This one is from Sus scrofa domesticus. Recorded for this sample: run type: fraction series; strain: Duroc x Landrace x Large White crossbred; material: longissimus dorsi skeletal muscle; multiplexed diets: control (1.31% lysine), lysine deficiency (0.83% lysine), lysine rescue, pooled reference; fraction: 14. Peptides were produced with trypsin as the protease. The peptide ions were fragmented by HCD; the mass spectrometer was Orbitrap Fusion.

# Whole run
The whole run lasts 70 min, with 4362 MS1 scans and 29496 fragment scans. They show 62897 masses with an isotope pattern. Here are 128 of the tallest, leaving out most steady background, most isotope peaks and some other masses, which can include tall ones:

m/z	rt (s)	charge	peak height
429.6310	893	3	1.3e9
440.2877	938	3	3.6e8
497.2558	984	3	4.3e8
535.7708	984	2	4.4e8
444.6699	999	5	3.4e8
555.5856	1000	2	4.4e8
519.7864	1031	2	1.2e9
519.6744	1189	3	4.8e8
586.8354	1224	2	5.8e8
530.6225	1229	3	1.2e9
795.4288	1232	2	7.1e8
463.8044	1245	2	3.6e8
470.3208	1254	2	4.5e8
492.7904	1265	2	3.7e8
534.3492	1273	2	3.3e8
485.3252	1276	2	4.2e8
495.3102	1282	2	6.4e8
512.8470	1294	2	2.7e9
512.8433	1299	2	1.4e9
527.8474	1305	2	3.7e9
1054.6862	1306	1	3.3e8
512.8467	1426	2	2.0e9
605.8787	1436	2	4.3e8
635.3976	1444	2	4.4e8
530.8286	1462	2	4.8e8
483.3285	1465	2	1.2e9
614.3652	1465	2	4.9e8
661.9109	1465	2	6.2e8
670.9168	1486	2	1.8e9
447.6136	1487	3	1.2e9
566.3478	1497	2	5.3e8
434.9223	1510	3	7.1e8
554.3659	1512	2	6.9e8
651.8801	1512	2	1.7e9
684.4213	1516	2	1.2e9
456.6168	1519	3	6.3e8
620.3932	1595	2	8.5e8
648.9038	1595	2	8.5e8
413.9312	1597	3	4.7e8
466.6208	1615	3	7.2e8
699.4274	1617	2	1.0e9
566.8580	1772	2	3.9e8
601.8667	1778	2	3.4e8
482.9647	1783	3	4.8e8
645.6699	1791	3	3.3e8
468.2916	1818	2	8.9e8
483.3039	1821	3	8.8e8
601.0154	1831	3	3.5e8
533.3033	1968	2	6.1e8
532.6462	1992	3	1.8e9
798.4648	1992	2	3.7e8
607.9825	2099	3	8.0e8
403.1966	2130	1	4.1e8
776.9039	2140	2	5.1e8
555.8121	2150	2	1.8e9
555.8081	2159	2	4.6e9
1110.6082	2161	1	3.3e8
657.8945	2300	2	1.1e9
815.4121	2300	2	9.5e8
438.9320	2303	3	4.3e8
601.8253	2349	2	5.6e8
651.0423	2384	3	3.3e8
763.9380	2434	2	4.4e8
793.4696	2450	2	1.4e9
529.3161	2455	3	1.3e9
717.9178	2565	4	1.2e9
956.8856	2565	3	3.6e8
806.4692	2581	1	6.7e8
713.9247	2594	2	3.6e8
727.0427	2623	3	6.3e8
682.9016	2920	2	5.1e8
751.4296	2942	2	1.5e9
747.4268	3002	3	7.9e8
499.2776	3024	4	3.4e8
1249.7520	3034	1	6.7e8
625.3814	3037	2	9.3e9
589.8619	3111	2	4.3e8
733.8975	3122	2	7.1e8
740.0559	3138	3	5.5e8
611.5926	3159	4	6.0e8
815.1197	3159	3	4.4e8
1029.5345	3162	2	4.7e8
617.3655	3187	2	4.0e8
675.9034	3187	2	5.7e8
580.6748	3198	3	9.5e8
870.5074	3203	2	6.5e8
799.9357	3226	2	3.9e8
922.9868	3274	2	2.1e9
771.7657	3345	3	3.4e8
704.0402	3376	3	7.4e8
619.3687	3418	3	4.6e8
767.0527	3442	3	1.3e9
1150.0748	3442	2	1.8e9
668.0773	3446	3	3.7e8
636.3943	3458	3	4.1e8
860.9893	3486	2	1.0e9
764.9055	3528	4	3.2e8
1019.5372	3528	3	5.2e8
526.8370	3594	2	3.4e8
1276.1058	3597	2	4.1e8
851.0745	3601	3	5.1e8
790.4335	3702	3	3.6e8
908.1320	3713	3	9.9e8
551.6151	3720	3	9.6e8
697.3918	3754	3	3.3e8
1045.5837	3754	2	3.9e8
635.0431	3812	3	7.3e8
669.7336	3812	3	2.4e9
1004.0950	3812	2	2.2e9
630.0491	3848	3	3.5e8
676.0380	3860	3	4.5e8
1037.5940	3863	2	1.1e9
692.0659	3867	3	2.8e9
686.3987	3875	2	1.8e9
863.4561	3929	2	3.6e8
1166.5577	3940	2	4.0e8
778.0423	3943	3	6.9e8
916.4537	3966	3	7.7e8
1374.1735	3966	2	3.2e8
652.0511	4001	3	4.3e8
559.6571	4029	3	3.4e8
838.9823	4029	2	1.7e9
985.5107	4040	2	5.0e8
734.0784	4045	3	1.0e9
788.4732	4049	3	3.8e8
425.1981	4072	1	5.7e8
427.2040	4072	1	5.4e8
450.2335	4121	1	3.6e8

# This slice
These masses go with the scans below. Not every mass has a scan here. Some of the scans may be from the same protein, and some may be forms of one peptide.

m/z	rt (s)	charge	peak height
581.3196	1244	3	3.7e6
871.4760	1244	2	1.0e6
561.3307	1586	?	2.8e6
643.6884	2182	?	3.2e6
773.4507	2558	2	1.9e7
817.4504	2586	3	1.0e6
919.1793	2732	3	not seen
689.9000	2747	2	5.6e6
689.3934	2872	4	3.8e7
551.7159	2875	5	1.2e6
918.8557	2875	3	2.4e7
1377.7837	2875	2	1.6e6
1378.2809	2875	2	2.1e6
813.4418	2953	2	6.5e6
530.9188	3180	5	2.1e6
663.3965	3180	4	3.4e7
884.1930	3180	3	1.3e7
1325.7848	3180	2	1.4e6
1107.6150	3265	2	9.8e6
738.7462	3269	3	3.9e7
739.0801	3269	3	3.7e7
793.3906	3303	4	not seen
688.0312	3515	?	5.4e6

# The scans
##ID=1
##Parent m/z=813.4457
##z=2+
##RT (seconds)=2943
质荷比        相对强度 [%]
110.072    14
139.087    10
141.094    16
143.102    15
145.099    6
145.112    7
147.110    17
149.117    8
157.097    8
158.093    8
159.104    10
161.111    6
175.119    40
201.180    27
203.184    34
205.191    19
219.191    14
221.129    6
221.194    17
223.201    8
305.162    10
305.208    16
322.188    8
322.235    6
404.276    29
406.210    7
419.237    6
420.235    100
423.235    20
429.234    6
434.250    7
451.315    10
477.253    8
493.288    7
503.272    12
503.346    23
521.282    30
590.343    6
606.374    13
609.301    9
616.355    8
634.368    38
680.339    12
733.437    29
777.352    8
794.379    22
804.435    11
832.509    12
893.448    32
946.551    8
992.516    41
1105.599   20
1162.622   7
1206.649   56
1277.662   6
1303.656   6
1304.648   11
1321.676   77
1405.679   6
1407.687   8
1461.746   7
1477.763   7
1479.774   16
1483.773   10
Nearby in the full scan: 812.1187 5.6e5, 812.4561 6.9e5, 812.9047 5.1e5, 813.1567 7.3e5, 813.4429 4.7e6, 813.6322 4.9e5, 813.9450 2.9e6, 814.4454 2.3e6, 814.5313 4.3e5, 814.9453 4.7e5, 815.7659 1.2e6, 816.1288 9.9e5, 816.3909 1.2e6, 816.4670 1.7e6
First choice: (itraq8)-DTIVVNAGETFR
Conf.: high
Close rivals: none found
Ions assigned: 158.093: y1-NH3; 175.119: y1; 305.162: y2-NH3; 322.188: y2; 406.210: y3-NH3; 420.235: b1; 423.235: y3; 493.288: a2; 503.272: b2-H2O; 521.282: b2; 606.374: a3; 609.301: y5; 616.355: b3-H2O; 634.368: b3; 680.339: y6; 733.437: b4; 777.352: y7-NH3; 794.379: y7; 804.435: prec-H2O++; 832.509: b5; 893.448: y8; 946.551: b6; 992.516: y9; 1105.599: y10; 1206.649: y11

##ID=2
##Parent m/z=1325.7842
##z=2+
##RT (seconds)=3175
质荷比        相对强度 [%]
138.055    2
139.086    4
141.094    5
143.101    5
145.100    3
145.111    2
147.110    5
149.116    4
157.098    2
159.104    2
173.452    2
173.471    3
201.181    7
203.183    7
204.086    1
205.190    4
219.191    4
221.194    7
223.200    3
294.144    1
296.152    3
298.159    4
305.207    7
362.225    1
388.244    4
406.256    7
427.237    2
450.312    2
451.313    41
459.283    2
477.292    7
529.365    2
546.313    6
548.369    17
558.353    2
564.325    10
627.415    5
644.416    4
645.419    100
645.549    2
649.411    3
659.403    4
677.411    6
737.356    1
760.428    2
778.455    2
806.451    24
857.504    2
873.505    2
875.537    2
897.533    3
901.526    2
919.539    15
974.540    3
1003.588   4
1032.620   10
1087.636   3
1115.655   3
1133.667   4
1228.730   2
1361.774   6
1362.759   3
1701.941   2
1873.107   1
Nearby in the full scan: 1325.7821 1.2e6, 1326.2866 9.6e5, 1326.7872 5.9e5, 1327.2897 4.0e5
First choice: (itraq8)-TASIEIITLDK(itraq8)PDPPK(itraq8)
Conf.: high
Close rivals: none found
Ions assigned: 406.256: b1; 451.313: y1; 459.283: b2-H2O; 477.292: b2; 546.313: b3-H2O; 548.369: y2; 564.325: b3; 645.419: y3; 649.411: a4; 659.403: b4-H2O; 677.411: b4; 778.455: a5; 806.451: b5; 857.504: y5; 897.533: b11++; 901.526: b6-H2O; 919.539: b6; 1003.588: b13++; 1032.620: b7; 1087.636: y14++; 1115.655: b8-H2O; 1133.667: b8; 1228.730: b9-H2O; 1361.774: b10; 1873.107: b12-H2O

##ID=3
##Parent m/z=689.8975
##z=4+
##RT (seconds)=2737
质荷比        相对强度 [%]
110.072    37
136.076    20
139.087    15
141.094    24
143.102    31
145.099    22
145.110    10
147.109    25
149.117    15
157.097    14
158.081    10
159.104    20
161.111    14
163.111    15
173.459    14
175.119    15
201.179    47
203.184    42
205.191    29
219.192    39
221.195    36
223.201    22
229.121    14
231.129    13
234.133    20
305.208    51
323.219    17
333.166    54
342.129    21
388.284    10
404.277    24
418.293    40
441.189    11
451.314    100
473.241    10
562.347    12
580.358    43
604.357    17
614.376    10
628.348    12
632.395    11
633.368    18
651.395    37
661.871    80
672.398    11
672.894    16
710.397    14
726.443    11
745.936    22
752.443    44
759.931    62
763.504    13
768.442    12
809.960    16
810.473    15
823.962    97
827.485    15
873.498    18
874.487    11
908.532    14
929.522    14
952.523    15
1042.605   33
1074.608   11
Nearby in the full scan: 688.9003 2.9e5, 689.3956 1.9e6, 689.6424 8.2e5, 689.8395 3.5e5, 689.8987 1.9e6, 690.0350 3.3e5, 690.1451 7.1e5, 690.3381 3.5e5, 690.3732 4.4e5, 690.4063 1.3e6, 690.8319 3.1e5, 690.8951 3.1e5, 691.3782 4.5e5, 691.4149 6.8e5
First choice: (itraq8)-VLDRPGPPEGPVQVTGVTAEK(itraq8) selected as M+2
Conf.: high
Close rivals: none found
Ions assigned: 404.277: b1; 451.314: y1; 562.347: y2-H2O; 580.358: y2; 614.376: b3-H2O; 632.395: b3; 633.368: b9++; 651.395: y3; 661.871: b10++; 710.397: b11++; 752.443: y4; 759.931: b12++; 809.960: y13++; 823.962: b13++; 873.498: b14++; 908.532: y6; 952.523: b16++

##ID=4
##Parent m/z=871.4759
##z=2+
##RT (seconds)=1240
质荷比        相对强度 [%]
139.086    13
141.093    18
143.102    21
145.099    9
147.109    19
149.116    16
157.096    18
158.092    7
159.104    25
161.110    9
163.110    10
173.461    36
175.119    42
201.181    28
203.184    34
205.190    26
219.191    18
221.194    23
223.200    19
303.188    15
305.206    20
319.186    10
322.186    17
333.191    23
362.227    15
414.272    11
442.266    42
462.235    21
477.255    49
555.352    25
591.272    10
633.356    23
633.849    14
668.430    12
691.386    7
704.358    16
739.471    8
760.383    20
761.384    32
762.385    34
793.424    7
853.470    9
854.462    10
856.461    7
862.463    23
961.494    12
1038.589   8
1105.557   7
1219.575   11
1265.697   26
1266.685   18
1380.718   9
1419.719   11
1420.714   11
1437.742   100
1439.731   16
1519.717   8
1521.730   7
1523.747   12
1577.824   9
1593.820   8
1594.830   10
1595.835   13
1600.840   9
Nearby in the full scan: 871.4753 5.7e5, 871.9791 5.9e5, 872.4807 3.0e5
First choice: (itraq8)-GDK(itraq8)EIEESAR
Conf.: high
Close rivals: none found
Ions assigned: 158.092: y1-NH3; 175.119: y1; 333.191: y3; 362.227: b1; 462.235: y4; 477.255: b2; 591.272: y5; 633.356: y8++; 704.358: y6; 862.463: prec-H2O++; 1038.589: b4; 1265.697: y8; 1380.718: y9

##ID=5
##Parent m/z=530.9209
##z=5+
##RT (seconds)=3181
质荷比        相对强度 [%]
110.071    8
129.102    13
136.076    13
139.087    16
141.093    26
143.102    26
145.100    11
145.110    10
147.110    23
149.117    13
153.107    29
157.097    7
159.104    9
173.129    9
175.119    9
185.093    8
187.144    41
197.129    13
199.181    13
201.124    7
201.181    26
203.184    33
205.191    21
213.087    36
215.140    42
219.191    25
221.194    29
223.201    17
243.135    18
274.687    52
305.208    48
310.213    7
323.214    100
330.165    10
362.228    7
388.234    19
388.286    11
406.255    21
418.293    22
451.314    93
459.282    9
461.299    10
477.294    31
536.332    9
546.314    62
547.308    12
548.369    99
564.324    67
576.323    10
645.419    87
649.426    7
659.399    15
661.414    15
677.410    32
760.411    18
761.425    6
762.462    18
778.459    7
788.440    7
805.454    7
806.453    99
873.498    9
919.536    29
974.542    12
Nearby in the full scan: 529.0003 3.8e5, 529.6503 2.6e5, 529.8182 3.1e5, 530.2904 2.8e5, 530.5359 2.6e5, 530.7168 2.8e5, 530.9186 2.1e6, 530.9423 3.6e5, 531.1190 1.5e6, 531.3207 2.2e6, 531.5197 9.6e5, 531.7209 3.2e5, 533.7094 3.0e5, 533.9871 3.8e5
Same neutral mass as scan 2, at another charge and at about the same time. Shared peaks include that scan's b2, b3, b4, b5, b6, y1, y2 and y3.
First choice: (itraq8)-TASIEIITLDK(itraq8)PDPPK(itraq8)
Conf.: high
Close rivals: none found
Ions assigned: 173.129: internal-SI-CO; 185.093: internal-PD-CO; 201.124: internal-SI; 213.087: internal-PD; 274.687: y2++; 305.208: tag ion; 323.214: y3++; 330.165: internal-SIE; 406.255: b1; 451.314: y1; 459.282: b2-H2O; 477.294: b2; 536.332: a3; 546.314: b3-H2O; 548.369: y2; 564.324: b3; 645.419: y3; 659.399: b4-H2O; 661.414: internal-LDK(itraq8); 677.410: b4; 760.411: internal-DK(itraq8)PD; 762.462: internal-TLDK(itraq8); 778.459: a5; 788.440: b5-H2O; 806.453: b5; 919.536: b6

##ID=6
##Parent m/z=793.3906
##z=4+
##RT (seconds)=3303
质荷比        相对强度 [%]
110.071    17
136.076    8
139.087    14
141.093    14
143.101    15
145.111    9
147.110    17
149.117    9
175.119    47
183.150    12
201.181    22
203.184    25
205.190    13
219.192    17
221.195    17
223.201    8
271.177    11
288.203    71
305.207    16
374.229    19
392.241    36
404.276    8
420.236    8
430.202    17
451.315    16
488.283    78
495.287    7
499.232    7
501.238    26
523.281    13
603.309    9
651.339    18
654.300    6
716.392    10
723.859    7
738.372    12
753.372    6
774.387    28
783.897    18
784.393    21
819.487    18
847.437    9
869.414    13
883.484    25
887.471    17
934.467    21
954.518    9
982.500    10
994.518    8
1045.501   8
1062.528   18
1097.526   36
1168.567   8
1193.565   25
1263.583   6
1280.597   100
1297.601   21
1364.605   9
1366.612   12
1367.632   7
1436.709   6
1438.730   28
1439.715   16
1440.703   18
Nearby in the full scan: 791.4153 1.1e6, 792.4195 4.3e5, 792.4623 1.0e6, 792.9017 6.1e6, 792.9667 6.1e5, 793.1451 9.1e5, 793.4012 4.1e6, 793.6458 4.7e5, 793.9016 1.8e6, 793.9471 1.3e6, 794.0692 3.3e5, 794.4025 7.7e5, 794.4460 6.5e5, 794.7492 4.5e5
First choice: (itraq8)-DSM(ox)VIQWHEPVNN(deam)GGSPIIGYHLER selected as M+1
Conf.: low
Close rivals: (itraq8)-DSM(ox)VIQWHEPVN(deam)NGGSPIIGYHLER selected as M+1 [very low]
Ions assigned, taking the likeliest candidate: 110.071: immonium H; 136.076: immonium Y; 175.119: y1; 392.241: a1; 420.236: b1; 654.300: b3; 723.859: b9++; 753.372: b4; 774.387: y6; 887.471: y7; 994.518: b6

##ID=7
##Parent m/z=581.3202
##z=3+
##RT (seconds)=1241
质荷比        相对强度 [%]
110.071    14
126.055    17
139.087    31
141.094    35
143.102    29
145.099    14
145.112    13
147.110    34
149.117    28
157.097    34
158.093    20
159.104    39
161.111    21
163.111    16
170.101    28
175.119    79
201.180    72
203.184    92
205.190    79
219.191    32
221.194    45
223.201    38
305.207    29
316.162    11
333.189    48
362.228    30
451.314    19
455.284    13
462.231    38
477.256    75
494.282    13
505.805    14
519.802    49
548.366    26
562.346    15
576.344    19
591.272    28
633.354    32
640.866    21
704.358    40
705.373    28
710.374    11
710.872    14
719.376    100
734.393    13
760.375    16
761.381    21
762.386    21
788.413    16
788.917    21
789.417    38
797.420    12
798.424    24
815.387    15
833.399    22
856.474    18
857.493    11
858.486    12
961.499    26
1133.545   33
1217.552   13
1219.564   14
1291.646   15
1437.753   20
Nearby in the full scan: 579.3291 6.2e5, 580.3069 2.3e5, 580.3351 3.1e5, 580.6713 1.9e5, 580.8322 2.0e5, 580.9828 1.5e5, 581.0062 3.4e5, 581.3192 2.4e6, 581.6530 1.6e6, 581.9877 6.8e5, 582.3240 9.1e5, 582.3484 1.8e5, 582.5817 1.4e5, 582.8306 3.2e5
Same neutral mass as scan 4, at another charge and at about the same time. Recurring here: that scan's b1, b2, y1, y3, y4, y5, y6 and y8++.
First choice: (itraq8)-GDK(itraq8)EIEESAR
Conf.: high
Close rivals: none found
Ions assigned: 158.093: y1-NH3; 175.119: y1; 316.162: y3-NH3; 333.189: y3; 362.228: b1; 455.284: b3++; 462.231: y4; 477.256: b2; 519.802: b4++; 576.344: b5++; 591.272: y5; 633.354: y8++; 640.866: b6++; 704.358: y6; 815.387: y7-H2O; 833.399: y7

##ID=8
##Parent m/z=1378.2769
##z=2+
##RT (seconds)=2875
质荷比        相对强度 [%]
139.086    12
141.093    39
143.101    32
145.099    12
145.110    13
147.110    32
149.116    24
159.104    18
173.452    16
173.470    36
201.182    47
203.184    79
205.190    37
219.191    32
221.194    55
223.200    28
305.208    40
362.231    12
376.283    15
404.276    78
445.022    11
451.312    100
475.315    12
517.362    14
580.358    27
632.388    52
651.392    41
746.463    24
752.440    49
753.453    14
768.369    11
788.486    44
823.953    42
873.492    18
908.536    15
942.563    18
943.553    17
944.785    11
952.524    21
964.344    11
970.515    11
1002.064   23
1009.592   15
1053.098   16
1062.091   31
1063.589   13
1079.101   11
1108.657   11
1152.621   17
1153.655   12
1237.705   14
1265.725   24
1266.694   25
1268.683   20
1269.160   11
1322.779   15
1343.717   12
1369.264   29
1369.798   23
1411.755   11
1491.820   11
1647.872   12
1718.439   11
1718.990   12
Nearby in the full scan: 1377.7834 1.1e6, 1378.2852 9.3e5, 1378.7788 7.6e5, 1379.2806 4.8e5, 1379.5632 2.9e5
First choice: (itraq8)-VLDRPGPPEGPVQVTGVTAEK(itraq8) selected as M+1
Conf.: fairly high
Close rivals: none found
Ions assigned: 376.283: a1; 404.276: b1; 451.312: y1; 517.362: b2; 580.358: y2; 632.388: b3; 651.392: y3; 752.440: y4; 788.486: b4; 823.953: b13++; 873.492: b14++; 908.536: y6; 942.563: b6; 952.524: b16++; 1002.064: b17++; 1009.592: y7; 1053.098: y18-H2O++; 1062.091: y18++; 1079.101: b19-H2O++; 1108.657: y8; 1152.621: b20++; 1265.725: b9; 1369.264: prec-NH3++

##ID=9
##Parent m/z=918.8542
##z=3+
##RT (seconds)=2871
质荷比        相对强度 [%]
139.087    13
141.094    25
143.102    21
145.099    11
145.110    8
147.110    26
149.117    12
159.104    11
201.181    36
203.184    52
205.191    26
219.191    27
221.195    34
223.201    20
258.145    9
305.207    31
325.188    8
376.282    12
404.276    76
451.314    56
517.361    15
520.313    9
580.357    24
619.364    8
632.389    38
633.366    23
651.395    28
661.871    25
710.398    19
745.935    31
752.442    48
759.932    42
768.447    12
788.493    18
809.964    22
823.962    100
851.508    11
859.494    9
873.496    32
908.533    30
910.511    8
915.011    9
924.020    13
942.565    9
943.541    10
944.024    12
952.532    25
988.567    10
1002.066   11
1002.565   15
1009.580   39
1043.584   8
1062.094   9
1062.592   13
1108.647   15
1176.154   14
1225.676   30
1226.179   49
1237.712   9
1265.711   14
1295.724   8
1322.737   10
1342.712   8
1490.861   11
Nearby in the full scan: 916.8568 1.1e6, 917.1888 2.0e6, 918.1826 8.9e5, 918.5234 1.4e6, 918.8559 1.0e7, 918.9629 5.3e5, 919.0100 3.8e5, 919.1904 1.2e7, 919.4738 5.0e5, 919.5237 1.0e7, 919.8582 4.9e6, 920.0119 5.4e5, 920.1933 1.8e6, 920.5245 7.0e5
First choice: (itraq8)-VLDRPGPPEGPVQVTGVTAEK(itraq8)
Conf.: high
Close rivals: none found
Ions assigned: 258.145: internal-VTG; 325.188: internal-PVQ; 376.282: a1; 404.276: b1; 451.314: y1; 517.361: b2; 520.313: b7++; 580.357: y2; 632.389: b3; 633.366: b9++; 651.395: y3; 661.871: b10++; 710.398: b11++; 752.442: y4; 759.932: b12++; 788.493: b4; 823.962: b13++; 851.508: y5; 873.496: b14++; 908.533: y6; 915.011: b15-H2O++; 924.020: b15++; 942.565: b6; 944.024: b16-NH3++; 952.532: b16++; 1002.066: b17++; 1002.565: b17++ isotope; 1009.580: y7; 1043.584: b18-H2O++; 1062.094: y18++; 1062.592: y18++ isotope; 1108.647: y8; 1176.154: y20++; 1237.712: a9; 1265.711: b9; 1322.737: b10

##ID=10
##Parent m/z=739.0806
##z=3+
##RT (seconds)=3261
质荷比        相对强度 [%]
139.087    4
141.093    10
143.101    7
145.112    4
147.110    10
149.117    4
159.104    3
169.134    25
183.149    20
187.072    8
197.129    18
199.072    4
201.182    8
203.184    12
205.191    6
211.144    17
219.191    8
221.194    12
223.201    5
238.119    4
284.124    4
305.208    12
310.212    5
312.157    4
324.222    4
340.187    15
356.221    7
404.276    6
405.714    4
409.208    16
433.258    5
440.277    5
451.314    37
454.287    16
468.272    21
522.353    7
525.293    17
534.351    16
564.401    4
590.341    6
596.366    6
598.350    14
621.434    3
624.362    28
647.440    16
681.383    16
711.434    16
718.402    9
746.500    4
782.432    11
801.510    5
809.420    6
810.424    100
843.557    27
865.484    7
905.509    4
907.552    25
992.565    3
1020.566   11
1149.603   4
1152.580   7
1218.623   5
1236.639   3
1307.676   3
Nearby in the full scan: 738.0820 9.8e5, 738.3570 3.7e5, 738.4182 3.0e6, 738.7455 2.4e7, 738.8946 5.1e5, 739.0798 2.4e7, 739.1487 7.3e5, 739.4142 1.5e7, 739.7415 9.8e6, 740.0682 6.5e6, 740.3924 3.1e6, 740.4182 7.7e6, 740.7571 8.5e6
First choice: (itraq8)-YGVGEPLESAPVLM(ox)K(itraq8) selected as M+1
Conf.: high
Close rivals: none found
Ions assigned: 169.134: internal-PV-CO; 183.149: internal-PL-CO; 187.072: internal-GE; 197.129: internal-PV; 211.144: internal-PL; 284.124: internal-GEP; 310.212: internal-PVL; 324.222: y3-CH4SO++; 340.187: internal-EPL; 356.221: y3++; 440.277: a1; 451.314: y1; 468.272: b1; 525.293: b2; 534.351: y2-CH4SO; 596.366: a3; 598.350: y2; 624.362: b3; 647.440: y3-CH4SO; 681.383: b4; 711.434: y3; 746.500: y4-CH4SO; 782.432: a5; 810.424: b5; 843.557: y5-CH4SO; 907.552: y5; 992.565: a7; 1020.566: b7; 1149.603: b8; 1218.623: b9-H2O; 1236.639: b9; 1307.676: b10

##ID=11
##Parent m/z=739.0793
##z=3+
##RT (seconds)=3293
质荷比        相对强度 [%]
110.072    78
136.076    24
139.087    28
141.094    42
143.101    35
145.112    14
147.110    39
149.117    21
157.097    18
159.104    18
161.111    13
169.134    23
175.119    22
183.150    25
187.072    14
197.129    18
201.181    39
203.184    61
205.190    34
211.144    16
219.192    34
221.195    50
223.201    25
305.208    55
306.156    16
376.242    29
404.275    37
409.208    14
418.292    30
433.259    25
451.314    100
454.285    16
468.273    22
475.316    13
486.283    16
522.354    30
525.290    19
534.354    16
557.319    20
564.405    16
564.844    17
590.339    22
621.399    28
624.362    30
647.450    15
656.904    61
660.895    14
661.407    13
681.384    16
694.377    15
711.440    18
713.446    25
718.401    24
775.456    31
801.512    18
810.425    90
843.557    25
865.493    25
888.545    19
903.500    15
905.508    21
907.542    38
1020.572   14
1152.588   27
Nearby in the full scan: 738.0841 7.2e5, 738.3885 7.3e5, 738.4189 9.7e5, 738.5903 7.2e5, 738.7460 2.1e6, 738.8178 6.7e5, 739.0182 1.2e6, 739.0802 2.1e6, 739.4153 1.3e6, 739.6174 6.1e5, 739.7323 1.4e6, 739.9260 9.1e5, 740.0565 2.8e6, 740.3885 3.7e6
First choice: (itraq8)-YGVGEPLESAPVLM(ox)K(itraq8) selected as M+1
Conf.: high
Close rivals: none found
Ions assigned: 136.076: immonium Y; 451.314: y1; 454.285: y5++; 468.273: b1; 525.290: b2; 534.354: y2-CH4SO; 624.362: b3; 681.384: b4; 694.377: y10-NH3++; 711.440: y3; 810.425: b5; 843.557: y5-CH4SO; 907.542: y5; 1020.572: b7

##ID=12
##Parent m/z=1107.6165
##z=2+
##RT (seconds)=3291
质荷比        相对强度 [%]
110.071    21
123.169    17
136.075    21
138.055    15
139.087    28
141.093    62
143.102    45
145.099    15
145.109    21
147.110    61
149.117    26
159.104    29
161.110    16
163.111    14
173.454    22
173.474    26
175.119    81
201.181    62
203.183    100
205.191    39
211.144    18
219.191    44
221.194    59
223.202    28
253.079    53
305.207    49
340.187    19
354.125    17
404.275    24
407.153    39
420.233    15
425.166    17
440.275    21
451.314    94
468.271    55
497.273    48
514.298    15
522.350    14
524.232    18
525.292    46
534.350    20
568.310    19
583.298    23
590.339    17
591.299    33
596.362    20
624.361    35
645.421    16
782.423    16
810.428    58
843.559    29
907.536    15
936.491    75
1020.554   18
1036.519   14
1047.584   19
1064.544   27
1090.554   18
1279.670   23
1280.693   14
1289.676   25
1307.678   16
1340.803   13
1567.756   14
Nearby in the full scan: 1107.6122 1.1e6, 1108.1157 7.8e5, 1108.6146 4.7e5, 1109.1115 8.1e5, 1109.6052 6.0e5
First choice: (itraq8)-YGVGEPLESAPVLM(ox)K(itraq8)
Conf.: high
Close rivals: none found
Ions assigned: 136.075: immonium Y; 305.207: tag ion; 340.187: internal-EPL; 440.275: a1; 451.314: y1; 468.271: b1; 525.292: b2; 534.350: y2-CH4SO; 596.362: a3; 624.361: b3; 782.423: a5; 810.428: b5; 843.559: y5-CH4SO; 1020.554: b7; 1279.670: a10; 1307.678: b10; 1340.803: y10-CH4SO

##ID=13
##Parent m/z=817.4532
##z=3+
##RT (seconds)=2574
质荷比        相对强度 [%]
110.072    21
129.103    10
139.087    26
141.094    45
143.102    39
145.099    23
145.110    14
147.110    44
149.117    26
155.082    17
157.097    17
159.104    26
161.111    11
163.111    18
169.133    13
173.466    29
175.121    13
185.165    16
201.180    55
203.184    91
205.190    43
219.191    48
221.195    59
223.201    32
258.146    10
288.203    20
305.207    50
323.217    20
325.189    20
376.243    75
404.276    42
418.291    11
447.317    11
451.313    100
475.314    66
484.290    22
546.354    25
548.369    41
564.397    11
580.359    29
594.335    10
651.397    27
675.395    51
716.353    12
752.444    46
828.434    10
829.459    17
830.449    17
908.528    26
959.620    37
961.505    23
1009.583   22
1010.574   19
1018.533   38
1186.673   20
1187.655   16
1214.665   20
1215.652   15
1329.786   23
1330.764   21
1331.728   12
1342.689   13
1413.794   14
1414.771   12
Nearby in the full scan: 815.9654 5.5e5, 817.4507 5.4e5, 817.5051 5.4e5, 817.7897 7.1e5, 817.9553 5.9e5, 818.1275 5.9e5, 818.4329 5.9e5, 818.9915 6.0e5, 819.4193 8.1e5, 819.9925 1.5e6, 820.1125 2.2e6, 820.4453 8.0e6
Relative to scan 9, this peptide measures about 304.20 Da lighter. The peaks in common include scan 9's y1, y2, y3, y4, y6 and y7. Moved by the same mass: that scan's b4 to 484.290, b9 to 961.505, b10 to 1018.533.
First choice: VLDRPGPPEGPVQVTGVTAEK(itraq8)
Conf.: high
Close rivals: none found
Ions assigned: 185.165: a2; 258.146: internal-VTG; 325.189: internal-PVQ; 451.313: y1; 484.290: b4; 580.359: y2; 651.397: y3; 752.444: y4; 908.528: y6; 961.505: b9; 1009.583: y7; 1018.533: b10; 1214.665: b12; 1342.689: b13

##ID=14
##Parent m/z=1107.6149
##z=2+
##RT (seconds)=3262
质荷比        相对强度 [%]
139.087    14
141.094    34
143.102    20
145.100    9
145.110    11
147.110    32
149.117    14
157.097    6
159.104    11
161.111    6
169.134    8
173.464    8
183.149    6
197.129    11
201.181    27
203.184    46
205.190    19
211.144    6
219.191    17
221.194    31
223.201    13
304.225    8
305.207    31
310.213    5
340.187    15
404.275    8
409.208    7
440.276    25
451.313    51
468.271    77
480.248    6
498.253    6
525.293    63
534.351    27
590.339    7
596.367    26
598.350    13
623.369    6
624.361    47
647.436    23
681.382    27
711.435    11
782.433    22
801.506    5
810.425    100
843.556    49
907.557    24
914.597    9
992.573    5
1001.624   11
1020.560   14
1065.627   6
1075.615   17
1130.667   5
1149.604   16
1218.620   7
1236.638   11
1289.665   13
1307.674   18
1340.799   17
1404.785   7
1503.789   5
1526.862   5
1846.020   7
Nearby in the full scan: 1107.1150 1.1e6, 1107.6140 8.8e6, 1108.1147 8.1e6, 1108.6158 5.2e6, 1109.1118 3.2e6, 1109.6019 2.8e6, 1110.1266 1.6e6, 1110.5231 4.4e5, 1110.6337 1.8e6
Same precursor as scan 12 and at about the same time. Recurring here: scan 12's b1, b2, b3, b5, b7, b10 and y1.
First choice: (itraq8)-YGVGEPLESAPVLM(ox)K(itraq8)
Conf.: high
Close rivals: none found
Ions assigned: 157.097: internal-GV; 169.134: internal-PV-CO; 183.149: internal-PL-CO; 197.129: internal-PV; 211.144: internal-PL; 310.213: internal-PVL; 340.187: internal-EPL; 440.276: a1; 451.313: y1; 468.271: b1; 498.253: internal-PLESA; 525.293: b2; 534.351: y2-CH4SO; 596.367: a3; 598.350: y2; 624.361: b3; 647.436: y3-CH4SO; 681.382: b4; 711.435: y3; 782.433: a5; 810.425: b5; 843.556: y5-CH4SO; 907.557: y5; 914.597: y6-CH4SO; 1001.624: y7-CH4SO; 1020.560: b7; 1065.627: y7; 1075.615: prec-CH4SO++; 1130.667: y8-CH4SO; 1149.604: b8; 1218.620: b9-H2O; 1236.638: b9; 1289.665: b10-H2O; 1307.674: b10; 1340.799: y10-CH4SO; 1404.785: y10; 1503.789: b12; 1526.862: y12-CH4SO

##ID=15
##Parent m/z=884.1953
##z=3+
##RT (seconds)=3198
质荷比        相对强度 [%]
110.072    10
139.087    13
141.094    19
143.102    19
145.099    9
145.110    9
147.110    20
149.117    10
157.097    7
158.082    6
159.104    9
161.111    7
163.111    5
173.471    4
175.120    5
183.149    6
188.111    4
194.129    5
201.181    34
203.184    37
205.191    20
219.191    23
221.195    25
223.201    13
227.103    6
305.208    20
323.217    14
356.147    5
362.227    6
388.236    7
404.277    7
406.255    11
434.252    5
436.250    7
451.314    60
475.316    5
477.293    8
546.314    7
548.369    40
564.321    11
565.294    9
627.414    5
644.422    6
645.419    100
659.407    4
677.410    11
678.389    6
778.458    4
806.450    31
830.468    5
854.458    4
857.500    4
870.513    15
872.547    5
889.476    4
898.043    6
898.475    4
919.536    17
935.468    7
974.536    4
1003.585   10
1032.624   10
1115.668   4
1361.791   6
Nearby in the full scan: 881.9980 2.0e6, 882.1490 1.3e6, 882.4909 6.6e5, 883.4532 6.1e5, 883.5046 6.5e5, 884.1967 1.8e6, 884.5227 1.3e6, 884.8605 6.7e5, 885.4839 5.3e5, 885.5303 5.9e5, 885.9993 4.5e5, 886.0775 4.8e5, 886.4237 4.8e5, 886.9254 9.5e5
Same neutral mass as scan 5, at another charge and at about the same time. Recurring here: that scan's b3, b4, b5, b6, y1, y2, y3 and y3++.
First choice: (itraq8)-TASIEIITLDK(itraq8)PDPPK(itraq8)
Conf.: high
Close rivals: none found
Ions assigned: 323.217: y3++; 406.255: b1; 451.314: y1; 477.293: b2; 546.314: b3-H2O; 548.369: y2; 564.321: b3; 627.414: y3-H2O; 645.419: y3; 659.407: b4-H2O; 677.410: b4; 778.458: a5; 806.450: b5; 857.500: y5; 919.536: b6; 1003.585: b13++; 1032.624: b7; 1115.668: b8-H2O; 1361.791: b10

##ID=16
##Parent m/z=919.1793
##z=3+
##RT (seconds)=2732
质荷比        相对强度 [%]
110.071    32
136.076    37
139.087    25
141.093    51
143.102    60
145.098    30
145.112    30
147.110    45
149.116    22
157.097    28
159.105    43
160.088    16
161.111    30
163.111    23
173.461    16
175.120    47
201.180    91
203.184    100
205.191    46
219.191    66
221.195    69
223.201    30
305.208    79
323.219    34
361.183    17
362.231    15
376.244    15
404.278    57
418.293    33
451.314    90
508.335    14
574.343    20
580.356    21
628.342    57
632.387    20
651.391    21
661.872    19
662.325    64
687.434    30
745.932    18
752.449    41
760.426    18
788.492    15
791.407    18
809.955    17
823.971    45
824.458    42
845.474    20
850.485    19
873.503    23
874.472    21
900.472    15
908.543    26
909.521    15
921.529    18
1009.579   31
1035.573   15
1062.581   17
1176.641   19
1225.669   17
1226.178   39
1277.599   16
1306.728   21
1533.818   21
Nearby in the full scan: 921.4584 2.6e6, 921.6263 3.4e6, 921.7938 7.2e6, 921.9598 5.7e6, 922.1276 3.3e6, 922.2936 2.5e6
Against scan 9, this peptide measures about 0.98 Da heavier. The peaks in common include that scan's b4, b10++, y1, y2, y3, y4, y6 and y7. Moved by the same mass, divided by the ion's charge: scan 9's b13++ to 824.458, y18++ to 1062.581, y20++ to 1176.641.
First choice: (itraq8)-VLDRPGPPEGPVQ(deam)VTGVTAEK(itraq8)
Conf.: low
Close rivals: (itraq8)-VLDRPGPPEGPVQVTGVTAEK(itraq8) selected as M+1 [very low]
A deamidated peptide is hard to tell from a heavier isotope of the unmodified one.
Ions assigned, taking the likeliest candidate: 404.278: b1; 451.314: y1; 580.356: y2; 632.387: b3; 651.391: y3; 661.872: b10++; 745.932: y12++; 752.449: y4; 788.492: b4; 824.458: b13++; 908.543: y6; 1009.579: y7; 1062.581: y18++; 1176.641: y20++

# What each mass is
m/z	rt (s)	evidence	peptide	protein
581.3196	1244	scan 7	(itraq8)-GDK(itraq8)EIEESAR	Titin (A0A480SN35)
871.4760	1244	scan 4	(itraq8)-GDK(itraq8)EIEESAR	Titin (A0A480SN35)
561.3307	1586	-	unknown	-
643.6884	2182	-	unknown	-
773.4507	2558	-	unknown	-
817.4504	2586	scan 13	VLDRPGPPEGPVQVTGVTAEK(itraq8)	Titin (A0A480SN35)
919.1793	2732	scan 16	(itraq8)-VLDRPGPPEGPVQ(deam)VTGVTAEK(itraq8) (uncertain)	Titin (A0A480SN35), if the peptide is right
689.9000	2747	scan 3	(itraq8)-VLDRPGPPEGPVQVTGVTAEK(itraq8) selected as M+2	Titin (A0A480SN35)
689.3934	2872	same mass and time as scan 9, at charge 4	(itraq8)-VLDRPGPPEGPVQVTGVTAEK(itraq8)	Titin (A0A480SN35)
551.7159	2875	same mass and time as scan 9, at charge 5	(itraq8)-VLDRPGPPEGPVQVTGVTAEK(itraq8)	Titin (A0A480SN35)
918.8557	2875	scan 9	(itraq8)-VLDRPGPPEGPVQVTGVTAEK(itraq8)	Titin (A0A480SN35)
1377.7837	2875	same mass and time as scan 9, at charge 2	(itraq8)-VLDRPGPPEGPVQVTGVTAEK(itraq8)	Titin (A0A480SN35)
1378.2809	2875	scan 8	(itraq8)-VLDRPGPPEGPVQVTGVTAEK(itraq8) selected as M+1	Titin (A0A480SN35)
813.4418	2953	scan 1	(itraq8)-DTIVVNAGETFR	Titin (A0A480SN35)
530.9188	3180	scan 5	(itraq8)-TASIEIITLDK(itraq8)PDPPK(itraq8)	Titin (A0A480SN35)
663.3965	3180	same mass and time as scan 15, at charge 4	(itraq8)-TASIEIITLDK(itraq8)PDPPK(itraq8)	Titin (A0A480SN35)
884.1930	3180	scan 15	(itraq8)-TASIEIITLDK(itraq8)PDPPK(itraq8)	Titin (A0A480SN35)
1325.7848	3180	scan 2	(itraq8)-TASIEIITLDK(itraq8)PDPPK(itraq8)	Titin (A0A480SN35)
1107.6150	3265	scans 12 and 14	(itraq8)-YGVGEPLESAPVLM(ox)K(itraq8)	Titin (A0A480SN35)
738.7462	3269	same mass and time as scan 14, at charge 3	(itraq8)-YGVGEPLESAPVLM(ox)K(itraq8)	Titin (A0A480SN35)
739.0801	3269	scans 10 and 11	(itraq8)-YGVGEPLESAPVLM(ox)K(itraq8) selected as M+1	Titin (A0A480SN35)
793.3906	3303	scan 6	(itraq8)-DSM(ox)VIQWHEPVNN(deam)GGSPIIGYHLER selected as M+1 (only a guess)	Titin (A0A480SN35), if the peptide is right
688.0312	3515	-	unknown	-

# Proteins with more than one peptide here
- Scans 1, 2, 3, 4, 5, 7, 8, 9, 10, 11, 12, 13, 14 and 15: 5 peptides of Titin (A0A480SN35). These scans cover residues 18087-18102, 18408-18419, 18437-18446, 18490-18510 and 18574-18588 of its 28113 residues. Scans 6 and 16 may belong here too.